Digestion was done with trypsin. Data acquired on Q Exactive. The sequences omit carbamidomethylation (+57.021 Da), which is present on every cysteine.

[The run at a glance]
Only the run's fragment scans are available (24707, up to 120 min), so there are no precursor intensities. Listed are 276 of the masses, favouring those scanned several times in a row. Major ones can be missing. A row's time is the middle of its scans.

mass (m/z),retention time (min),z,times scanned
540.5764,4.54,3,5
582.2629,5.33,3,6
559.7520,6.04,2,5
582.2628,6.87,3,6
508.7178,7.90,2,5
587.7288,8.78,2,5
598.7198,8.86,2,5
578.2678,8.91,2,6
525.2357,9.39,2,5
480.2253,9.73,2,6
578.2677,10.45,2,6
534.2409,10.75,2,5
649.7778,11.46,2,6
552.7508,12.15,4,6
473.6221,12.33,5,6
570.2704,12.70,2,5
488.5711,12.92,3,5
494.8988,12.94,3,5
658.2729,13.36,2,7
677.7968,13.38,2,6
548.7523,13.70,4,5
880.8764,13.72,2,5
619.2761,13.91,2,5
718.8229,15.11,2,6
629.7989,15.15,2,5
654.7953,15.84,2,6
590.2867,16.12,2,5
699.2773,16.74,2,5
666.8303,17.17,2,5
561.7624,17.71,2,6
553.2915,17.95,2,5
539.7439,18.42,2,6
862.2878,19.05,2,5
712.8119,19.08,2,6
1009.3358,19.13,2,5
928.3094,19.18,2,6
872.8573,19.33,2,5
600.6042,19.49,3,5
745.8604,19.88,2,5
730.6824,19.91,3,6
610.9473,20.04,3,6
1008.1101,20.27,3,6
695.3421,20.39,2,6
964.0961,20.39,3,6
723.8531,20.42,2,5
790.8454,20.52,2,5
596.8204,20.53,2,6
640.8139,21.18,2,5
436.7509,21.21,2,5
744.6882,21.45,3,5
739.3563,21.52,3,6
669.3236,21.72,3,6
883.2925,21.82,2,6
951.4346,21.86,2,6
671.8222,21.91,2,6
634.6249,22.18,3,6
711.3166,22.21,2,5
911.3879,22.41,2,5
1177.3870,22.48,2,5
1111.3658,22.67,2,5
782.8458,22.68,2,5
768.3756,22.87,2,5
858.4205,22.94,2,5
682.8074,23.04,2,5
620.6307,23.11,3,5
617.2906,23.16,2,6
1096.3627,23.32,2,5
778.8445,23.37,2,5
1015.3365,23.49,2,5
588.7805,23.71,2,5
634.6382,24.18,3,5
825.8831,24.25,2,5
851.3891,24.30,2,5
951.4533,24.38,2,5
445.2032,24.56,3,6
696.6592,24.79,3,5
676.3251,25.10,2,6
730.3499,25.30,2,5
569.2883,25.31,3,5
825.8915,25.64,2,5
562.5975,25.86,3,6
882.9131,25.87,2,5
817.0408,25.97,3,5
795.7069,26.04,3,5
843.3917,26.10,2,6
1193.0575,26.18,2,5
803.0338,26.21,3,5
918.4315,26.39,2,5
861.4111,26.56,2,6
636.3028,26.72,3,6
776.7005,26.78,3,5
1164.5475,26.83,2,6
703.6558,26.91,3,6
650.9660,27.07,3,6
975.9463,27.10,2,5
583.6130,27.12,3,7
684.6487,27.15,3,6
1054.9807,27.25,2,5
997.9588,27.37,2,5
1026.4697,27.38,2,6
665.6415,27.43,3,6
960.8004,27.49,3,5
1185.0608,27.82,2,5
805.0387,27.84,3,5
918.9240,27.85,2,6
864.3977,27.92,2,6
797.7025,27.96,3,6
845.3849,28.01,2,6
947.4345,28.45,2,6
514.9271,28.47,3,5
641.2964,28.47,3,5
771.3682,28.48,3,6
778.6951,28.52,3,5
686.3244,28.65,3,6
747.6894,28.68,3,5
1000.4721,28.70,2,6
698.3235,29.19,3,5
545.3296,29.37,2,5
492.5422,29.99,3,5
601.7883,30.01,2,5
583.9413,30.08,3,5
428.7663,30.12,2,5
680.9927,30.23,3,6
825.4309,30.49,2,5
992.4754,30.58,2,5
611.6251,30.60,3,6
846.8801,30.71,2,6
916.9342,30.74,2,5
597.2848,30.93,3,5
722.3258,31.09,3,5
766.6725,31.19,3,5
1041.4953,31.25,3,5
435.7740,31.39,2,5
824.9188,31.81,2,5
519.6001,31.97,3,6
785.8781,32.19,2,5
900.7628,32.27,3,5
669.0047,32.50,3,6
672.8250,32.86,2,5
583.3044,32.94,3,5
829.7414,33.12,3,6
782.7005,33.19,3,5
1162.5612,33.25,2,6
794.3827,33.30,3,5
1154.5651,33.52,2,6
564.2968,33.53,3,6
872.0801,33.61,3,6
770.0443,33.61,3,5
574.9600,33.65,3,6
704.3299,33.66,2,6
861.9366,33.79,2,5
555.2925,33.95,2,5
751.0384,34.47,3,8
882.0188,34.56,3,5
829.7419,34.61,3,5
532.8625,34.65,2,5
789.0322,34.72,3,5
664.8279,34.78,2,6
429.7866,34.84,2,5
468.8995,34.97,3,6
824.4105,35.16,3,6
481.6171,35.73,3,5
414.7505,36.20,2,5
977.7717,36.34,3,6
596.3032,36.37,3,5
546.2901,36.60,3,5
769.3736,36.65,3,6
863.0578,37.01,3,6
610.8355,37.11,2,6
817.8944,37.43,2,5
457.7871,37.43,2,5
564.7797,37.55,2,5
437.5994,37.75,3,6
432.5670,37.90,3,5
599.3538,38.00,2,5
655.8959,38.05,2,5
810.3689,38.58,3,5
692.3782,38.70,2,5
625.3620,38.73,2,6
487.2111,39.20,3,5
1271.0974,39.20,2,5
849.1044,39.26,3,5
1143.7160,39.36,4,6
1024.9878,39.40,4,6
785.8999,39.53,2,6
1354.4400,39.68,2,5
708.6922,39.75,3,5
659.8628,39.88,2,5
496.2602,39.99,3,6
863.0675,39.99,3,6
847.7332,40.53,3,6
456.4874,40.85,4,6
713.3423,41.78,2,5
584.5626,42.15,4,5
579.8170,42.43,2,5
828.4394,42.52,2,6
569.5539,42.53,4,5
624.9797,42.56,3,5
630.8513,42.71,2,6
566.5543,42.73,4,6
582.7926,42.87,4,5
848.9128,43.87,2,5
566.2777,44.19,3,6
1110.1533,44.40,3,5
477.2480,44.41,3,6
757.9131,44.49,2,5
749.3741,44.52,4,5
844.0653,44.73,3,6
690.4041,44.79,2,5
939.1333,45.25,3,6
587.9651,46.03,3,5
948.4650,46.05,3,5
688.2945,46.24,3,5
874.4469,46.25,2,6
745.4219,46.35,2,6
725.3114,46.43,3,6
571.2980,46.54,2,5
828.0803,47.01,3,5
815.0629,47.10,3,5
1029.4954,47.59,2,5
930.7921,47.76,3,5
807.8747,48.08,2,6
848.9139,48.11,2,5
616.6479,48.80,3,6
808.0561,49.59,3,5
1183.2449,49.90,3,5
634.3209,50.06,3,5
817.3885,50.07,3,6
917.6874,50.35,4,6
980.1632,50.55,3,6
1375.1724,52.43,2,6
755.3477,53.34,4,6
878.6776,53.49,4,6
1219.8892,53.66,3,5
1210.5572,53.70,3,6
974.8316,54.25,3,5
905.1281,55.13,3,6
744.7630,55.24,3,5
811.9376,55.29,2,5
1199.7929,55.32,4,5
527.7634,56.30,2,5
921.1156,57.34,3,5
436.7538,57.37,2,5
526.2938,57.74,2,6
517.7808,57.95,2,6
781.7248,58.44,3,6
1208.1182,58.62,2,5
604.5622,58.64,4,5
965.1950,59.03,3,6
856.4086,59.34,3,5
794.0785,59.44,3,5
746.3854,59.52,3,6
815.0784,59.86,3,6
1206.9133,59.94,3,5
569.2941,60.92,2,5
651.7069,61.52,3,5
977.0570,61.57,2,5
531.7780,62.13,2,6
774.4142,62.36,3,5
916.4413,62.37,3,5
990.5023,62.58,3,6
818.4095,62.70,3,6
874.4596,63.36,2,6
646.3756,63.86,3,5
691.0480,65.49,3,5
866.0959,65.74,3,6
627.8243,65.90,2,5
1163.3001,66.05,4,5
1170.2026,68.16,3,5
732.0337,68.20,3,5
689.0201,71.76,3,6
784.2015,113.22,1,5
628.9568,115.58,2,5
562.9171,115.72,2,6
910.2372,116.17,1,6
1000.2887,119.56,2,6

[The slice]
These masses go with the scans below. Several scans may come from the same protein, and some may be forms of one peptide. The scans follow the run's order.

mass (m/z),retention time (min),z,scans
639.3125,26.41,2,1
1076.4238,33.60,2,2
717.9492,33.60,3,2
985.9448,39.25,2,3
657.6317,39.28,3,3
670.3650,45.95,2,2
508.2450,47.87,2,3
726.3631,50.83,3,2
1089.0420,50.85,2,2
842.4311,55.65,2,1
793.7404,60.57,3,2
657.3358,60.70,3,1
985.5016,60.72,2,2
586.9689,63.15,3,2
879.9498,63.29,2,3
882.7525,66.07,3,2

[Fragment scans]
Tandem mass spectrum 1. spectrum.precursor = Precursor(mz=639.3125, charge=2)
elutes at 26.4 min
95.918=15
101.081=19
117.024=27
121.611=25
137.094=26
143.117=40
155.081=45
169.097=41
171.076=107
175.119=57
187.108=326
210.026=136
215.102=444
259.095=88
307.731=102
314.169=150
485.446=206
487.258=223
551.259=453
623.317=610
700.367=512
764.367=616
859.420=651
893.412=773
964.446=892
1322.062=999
Ions assigned:
175.119	y1 +R
551.259	y5
764.367	y7 +NV
893.412	y8 +E
964.446	y9 +A
215.102	b2 +DV
314.169	b3 +V
487.258	y5-CH4SO
700.367	y7-CH4SO
187.108	a2
Proposed peptide: DVVAENVSM(ox)AAR
Est. probability: 95%

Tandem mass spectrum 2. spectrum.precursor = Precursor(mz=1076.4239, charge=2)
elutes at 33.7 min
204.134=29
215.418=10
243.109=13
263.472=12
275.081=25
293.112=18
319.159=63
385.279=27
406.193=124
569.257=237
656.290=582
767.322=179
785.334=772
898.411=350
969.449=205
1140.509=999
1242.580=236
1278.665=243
Ions assigned:
204.134	y2 +GK
319.159	y3 +D
406.193	y4 +S
569.257	y5 +Y
656.290	y6 +S
785.334	y7 +E
898.411	y8 +I
969.449	y9 +A
1140.509	y11 +GN
767.322	y7-H2O
243.109	internal GNA
275.081	internal NC
293.112	internal YE
Proposed peptide: DDYENCNTGNAIESYSDGK
Est. probability: 99%

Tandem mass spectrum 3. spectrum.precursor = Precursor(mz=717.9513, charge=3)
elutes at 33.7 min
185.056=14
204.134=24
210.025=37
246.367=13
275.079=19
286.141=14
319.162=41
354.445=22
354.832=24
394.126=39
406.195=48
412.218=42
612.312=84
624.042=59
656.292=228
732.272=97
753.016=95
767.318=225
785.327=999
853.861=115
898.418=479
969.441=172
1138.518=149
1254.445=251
Same neutral mass as scan 2, at another charge and at about the same time. Shared peaks include that scan's y2, y3, y4, y6, y7 and y8.
Ions assigned:
204.134	y2 +GK
319.162	y3 +D
406.195	y4 +S
656.292	y6 +SY
785.327	y7 +E
898.418	y8 +I
394.126	b3 +DDY
1254.445	b11
767.318	y7-H2O
275.079	internal NC
Proposed peptide: DDYENCNTGNAIESYSDGK
Est. probability: 90%

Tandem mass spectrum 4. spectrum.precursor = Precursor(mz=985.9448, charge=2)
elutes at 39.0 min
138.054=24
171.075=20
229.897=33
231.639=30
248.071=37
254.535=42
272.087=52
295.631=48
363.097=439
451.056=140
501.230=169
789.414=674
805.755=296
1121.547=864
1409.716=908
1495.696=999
Ions assigned:
789.414	y8
1121.547	y11 +NSM
1495.696	y15
248.071	b2 +SC
363.097	b3 +D
Proposed peptide: SCDISSTVNSMSAGNDVVK
Est. probability: 90%

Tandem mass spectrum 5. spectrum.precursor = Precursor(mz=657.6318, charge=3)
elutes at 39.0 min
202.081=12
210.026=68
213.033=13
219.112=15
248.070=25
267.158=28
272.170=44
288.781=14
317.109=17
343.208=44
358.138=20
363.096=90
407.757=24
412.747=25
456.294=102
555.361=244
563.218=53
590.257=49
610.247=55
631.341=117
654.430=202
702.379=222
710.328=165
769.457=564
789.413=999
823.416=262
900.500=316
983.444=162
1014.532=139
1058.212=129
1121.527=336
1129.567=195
Same neutral mass as scan 4, in a different charge state and at about the same time. Recurring here: scan 4's b2, b3, y8 and y11.
Ions assigned:
631.341	y6
702.379	y7 +A
789.413	y8 +S
1121.527	y11 +NSM
248.070	b2 +SC
363.096	b3 +D
563.218	b5 +IS
358.138	internal AGND
Proposed peptide: SCDISSTVNSMSAGNDVVK
Est. probability: 90%
Probable co-eluting peptide: VSDNMDVVLAPR/2 at m/z 658.34, with y2 272.170, y3 343.208, y4 456.294, y5 555.361, y6 654.430, y7 769.457, y8 900.500, y10 1129.567

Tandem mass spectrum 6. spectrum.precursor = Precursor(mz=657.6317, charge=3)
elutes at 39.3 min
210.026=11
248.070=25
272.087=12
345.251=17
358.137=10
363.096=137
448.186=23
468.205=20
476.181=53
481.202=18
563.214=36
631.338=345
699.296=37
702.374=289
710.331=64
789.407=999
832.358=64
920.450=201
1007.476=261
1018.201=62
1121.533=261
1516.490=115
The same precursor as scan 5 and at about the same time. The peaks in common include scan 5's b2, b3, b5, y6, y7, y8 and y11.
Ions assigned:
345.251	y3 +VVK
631.338	y6 +GND
702.374	y7 +A
789.407	y8 +S
920.450	y9 +M
1007.476	y10 +S
1121.533	y11 +N
248.070	b2 +SC
363.096	b3 +D
476.181	b4 +I
563.214	b5 +S
832.358	b8-H2O
448.186	a4
358.137	internal AGND
Proposed peptide: SCDISSTVNSMSAGNDVVK
Est. probability: 99%

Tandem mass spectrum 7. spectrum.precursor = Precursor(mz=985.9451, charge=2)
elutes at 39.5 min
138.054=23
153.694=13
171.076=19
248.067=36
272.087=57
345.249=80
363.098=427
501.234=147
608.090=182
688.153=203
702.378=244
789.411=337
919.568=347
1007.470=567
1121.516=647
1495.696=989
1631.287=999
Same precursor as scan 4. Shared peaks include scan 4's b2, b3, y8 and y15.
Ions assigned:
345.249	y3 +VVK
702.378	y7
789.411	y8 +S
1007.470	y10 +SM
1121.516	y11 +N
1495.696	y15
248.067	b2 +SC
363.098	b3 +D
Proposed peptide: SCDISSTVNSMSAGNDVVK
Est. probability: 90%

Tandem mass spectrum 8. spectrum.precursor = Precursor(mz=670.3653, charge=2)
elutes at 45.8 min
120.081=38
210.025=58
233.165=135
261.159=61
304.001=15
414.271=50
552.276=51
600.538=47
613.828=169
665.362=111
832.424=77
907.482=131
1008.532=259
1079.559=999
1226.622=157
Ions assigned:
261.159	b2 +FL
1079.559	b10
233.165	a2
120.081	immonium F
Proposed peptide: FLTETVFAAVNK
Est. probability: 60%

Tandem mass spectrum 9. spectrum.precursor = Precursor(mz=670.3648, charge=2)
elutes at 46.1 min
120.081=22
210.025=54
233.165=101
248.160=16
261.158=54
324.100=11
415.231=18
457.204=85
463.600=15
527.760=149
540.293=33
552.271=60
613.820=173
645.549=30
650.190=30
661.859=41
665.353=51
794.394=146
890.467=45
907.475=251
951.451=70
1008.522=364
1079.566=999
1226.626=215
Ions assigned:
540.293	y10^2+
261.158	b2 +FL
1079.566	b10
233.165	a2
661.859	parent-NH3^2+
120.081	immonium F
Proposed peptide: FLTETVFAAVNK
Est. probability: 30%

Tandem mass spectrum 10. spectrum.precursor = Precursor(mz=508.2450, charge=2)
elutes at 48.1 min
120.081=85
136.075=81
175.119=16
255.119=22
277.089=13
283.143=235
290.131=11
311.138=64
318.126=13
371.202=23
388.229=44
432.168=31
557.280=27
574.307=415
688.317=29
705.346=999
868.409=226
Ions assigned:
175.119	y1 +R
388.229	y3 +NV
574.307	y4 +W
705.346	y5 +M
868.409	y6 +Y
311.138	b2 +FY
371.202	y3-NH3
557.280	y4-NH3
688.317	y5-NH3
283.143	a2
290.131	internal MW-CO
318.126	internal MW
432.168	internal MWN
120.081	immonium F
136.075	immonium Y
Proposed peptide: FYMWNVR
Est. probability: 99%

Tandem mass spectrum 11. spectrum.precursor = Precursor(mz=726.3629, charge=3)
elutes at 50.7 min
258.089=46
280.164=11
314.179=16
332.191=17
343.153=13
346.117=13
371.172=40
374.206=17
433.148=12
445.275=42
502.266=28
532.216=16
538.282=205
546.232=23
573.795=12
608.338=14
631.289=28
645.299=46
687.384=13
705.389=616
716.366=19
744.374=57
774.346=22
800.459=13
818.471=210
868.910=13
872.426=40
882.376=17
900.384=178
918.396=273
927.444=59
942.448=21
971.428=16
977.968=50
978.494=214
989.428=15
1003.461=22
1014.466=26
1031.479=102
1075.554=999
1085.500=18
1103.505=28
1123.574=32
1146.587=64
Ions assigned:
332.191	y3 +QGK
445.275	y4 +L
608.338	y5 +Y
705.389	y6 +P
818.471	y7 +L
978.494	y8 +C
1075.554	y9 +P
538.282	y9^2+
1146.587	y10 +A
573.795	y10^2+
546.232	b5
645.299	b6 +V
774.346	b7 +E
918.396	b9 +SG
1031.479	b10 +L
314.179	y3-H2O
900.384	b9-H2O
258.089	internal PC
346.117	internal CGQ
371.172	internal PCL
374.206	internal LPY
433.148	internal SCGQ
502.266	internal PYLQ
631.289	internal PCLPY
744.374	internal PCLPYL
Proposed peptide: LSCGQVESGLAPCLPYLQGK
Est. probability: 99%

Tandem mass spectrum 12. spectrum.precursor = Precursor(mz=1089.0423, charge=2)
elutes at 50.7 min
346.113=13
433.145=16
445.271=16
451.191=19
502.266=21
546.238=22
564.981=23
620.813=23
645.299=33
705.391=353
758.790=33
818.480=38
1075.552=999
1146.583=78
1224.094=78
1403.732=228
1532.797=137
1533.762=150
Same neutral mass as scan 11, at another charge and at about the same time. Recurring here: scan 11's b5, b6, y4, y6, y7, y9 and y10.
Ions assigned:
445.271	y4
705.391	y6 +PY
818.480	y7 +L
1075.552	y9 +PC
1146.583	y10 +A
1403.732	y13 +SGL
1532.797	y14 +E
546.238	b5
645.299	b6 +V
502.266	internal PYLQ
Proposed peptide: LSCGQVESGLAPCLPYLQGK
Est. probability: 90%

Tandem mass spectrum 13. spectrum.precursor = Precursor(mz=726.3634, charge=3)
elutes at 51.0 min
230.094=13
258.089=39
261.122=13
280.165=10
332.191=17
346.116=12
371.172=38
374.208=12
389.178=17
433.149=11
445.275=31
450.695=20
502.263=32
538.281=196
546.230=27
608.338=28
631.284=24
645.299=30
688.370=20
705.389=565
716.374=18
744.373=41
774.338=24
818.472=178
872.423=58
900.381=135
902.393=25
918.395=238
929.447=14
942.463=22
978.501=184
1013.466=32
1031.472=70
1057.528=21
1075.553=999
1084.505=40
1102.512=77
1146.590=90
The same precursor as scan 11 and at about the same time. The peaks in common include scan 11's y4, y5, y6, y7, y8, y9, y9^2+ and y10.
Ions assigned:
332.191	y3 +QGK
445.275	y4 +L
608.338	y5 +Y
705.389	y6 +P
818.472	y7 +L
978.501	y8 +C
1075.553	y9 +P
538.281	y9^2+
1146.590	y10 +A
546.230	b5
645.299	b6 +V
774.338	b7 +E
918.395	b9 +SG
1031.472	b10 +L
1102.512	b11 +A
900.381	b9-H2O
1013.466	b10-H2O
1084.505	b11-H2O
230.094	internal PC-CO
258.089	internal PC
261.122	internal PY
346.116	internal CGQ
371.172	internal PCL
374.208	internal LPY
433.149	internal SCGQ
502.263	internal PYLQ
631.284	internal PCLPY
744.373	internal PCLPYL
Proposed peptide: LSCGQVESGLAPCLPYLQGK
Est. probability: 99%

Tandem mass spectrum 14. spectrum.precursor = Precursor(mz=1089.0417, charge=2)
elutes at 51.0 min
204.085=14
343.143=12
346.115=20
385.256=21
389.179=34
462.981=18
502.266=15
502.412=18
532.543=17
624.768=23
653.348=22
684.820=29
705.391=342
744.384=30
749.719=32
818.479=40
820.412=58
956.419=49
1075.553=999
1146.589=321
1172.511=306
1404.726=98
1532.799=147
The same neutral mass as scan 13, at another charge and at about the same time. Recurring here: scan 13's y6, y7, y9 and y10.
Ions assigned:
705.391	y6
818.479	y7 +L
1075.553	y9 +PC
1146.589	y10 +A
1532.799	y14
343.143	b3-H2O
346.115	internal CGQ
502.266	internal PYLQ
Proposed peptide: LSCGQVESGLAPCLPYLQGK
Est. probability: 90%

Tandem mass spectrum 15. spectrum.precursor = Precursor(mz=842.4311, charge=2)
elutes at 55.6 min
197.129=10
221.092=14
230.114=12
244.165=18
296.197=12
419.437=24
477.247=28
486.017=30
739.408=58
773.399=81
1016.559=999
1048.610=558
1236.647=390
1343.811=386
Ions assigned:
244.165	y2 +PK
1016.559	y8
1236.647	y10 +GY
221.092	b2 +YG
773.399	internal PTIQWF
Proposed peptide: YGVQGYPTIQWFPK
Est. probability: 90%

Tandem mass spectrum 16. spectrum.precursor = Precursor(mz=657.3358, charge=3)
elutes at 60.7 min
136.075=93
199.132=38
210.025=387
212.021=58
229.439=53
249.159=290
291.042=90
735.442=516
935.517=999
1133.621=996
Ions assigned:
735.442	y7
935.517	y9 +AE
1133.621	y11 +PT
249.159	a2
136.075	immonium Y
Proposed peptide: YLFSDPNPTAEILFGGTK
Est. probability: 60%

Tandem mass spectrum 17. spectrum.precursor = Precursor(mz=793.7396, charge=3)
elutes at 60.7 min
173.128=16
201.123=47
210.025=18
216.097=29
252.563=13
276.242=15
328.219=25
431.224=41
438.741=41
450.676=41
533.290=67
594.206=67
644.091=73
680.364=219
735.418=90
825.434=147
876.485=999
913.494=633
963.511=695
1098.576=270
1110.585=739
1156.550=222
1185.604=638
Ions assigned:
533.290	y5
680.364	y6 +F
876.485	y8 +PV
438.741	y8^2+
963.511	y9 +S
1110.585	y10 +F
201.123	b2 +SI
1156.550	b12
173.128	a2
216.097	internal SQ
Proposed peptide: SILSQSDPPSSGLFSPVFGDTLK
Est. probability: 90%

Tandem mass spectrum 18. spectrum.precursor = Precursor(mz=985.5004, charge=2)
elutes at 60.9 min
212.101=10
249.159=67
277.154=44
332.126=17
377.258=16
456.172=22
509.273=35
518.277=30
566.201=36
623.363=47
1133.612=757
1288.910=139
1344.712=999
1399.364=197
Ions assigned:
509.273	y5
1133.612	y11
1344.712	y13 +PN
277.154	b2 +YL
249.159	a2
212.101	internal PN
Proposed peptide: YLFSDPNPTAEILFGGTK
Est. probability: 60%

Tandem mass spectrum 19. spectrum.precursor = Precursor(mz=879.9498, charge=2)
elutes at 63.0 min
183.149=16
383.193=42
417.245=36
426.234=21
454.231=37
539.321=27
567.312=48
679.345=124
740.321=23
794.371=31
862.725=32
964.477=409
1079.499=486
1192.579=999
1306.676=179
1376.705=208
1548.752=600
Ions assigned:
417.245	y3 +IER
679.345	y5 +FD
794.371	y6 +D
964.477	y8 +GI
1079.499	y9 +D
1192.579	y10 +L
1376.705	y12 +AI
1548.752	y14 +GD
383.193	b4
454.231	b5 +A
567.312	b6 +I
183.149	a2
426.234	a5
539.321	a6
Proposed peptide: PLGDAILDGIDFDIER
Est. probability: 99%

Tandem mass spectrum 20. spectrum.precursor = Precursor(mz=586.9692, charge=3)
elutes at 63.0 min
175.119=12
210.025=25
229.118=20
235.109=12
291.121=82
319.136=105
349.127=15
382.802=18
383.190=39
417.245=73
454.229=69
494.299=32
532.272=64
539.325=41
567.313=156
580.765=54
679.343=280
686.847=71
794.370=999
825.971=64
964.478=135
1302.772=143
The same neutral mass as scan 19, in a different charge state and at about the same time. Shared peaks include scan 19's b4, b5, b6, y3, y5, y6 and y8.
Ions assigned:
175.119	y1 +R
417.245	y3 +IE
532.272	y4 +D
679.343	y5 +F
794.370	y6 +D
964.478	y8 +GI
383.190	b4
454.229	b5 +A
567.313	b6 +I
229.118	internal LD
Proposed peptide: PLGDAILDGIDFDIER
Est. probability: 99%

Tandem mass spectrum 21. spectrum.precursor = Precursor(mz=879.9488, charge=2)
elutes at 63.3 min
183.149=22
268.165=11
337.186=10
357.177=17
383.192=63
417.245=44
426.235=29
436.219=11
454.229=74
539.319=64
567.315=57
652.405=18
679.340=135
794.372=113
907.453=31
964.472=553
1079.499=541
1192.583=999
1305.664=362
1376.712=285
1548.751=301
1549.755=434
The same precursor as scan 19 and at about the same time. Shared peaks include scan 19's y3, y5, y6, y8, y9, y10, y12 and y14.
Ions assigned:
417.245	y3 +IER
679.340	y5 +FD
794.372	y6 +D
907.453	y7 +I
964.472	y8 +G
1079.499	y9 +D
1192.583	y10 +L
1305.664	y11 +I
1376.712	y12 +A
1548.751	y14 +GD
268.165	b3 +PLG
383.192	b4 +D
454.229	b5 +A
567.315	b6 +I
436.219	b5-H2O
183.149	a2
426.235	a5
539.319	a6
357.177	internal LGDA
1549.755	y14 isotope
Proposed peptide: PLGDAILDGIDFDIER
Est. probability: 99%

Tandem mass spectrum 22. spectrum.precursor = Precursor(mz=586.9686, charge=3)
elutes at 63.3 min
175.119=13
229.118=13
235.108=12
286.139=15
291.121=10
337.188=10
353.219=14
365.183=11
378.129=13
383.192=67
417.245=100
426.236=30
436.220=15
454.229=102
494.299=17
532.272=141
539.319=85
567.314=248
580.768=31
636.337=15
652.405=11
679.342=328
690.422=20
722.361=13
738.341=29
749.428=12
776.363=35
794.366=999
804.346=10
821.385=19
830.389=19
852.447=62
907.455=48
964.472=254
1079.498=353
Same neutral mass as scan 21, in a different charge state and at about the same time. Shared peaks include scan 21's b5, b6, y3, y5, y6, y7, y8 and y9.
Ions assigned:
175.119	y1 +R
417.245	y3 +IE
532.272	y4 +D
679.342	y5 +F
794.366	y6 +D
907.455	y7 +I
964.472	y8 +G
1079.498	y9 +D
383.192	b4
454.229	b5 +A
567.314	b6 +I
852.447	b9 +LDG
776.363	y6-H2O
365.183	b4-H2O
436.220	b5-H2O
426.236	a5
539.319	a6
229.118	internal LD
286.139	internal LGD
378.129	internal DFD
Proposed peptide: PLGDAILDGIDFDIER
Est. probability: 99%

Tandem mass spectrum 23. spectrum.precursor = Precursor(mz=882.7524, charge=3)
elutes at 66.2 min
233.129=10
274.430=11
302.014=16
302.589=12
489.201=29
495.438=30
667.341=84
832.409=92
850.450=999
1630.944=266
Ions assigned:
850.450	y7
667.341	b7
489.201	internal PFED
Proposed peptide: ANDPGLVYDTPFEDYVPYLCGLK
Est. probability: 60%

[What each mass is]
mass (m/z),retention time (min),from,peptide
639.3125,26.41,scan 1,DVVAENVSM(ox)AAR
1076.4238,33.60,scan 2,DDYENCNTGNAIESYSDGK
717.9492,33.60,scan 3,DDYENCNTGNAIESYSDGK
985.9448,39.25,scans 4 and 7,SCDISSTVNSMSAGNDVVK
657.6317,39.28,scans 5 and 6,SCDISSTVNSMSAGNDVVK
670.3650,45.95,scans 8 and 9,FLTETVFAAVNK (uncertain)
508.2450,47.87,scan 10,FYMWNVR
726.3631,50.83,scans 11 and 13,LSCGQVESGLAPCLPYLQGK
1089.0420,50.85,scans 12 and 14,LSCGQVESGLAPCLPYLQGK
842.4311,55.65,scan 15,YGVQGYPTIQWFPK
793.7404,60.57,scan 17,SILSQSDPPSSGLFSPVFGDTLK
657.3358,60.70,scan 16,YLFSDPNPTAEILFGGTK (uncertain)
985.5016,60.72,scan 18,YLFSDPNPTAEILFGGTK (uncertain)
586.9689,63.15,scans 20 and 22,PLGDAILDGIDFDIER
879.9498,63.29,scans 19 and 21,PLGDAILDGIDFDIER
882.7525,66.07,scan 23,ANDPGLVYDTPFEDYVPYLCGLK (uncertain)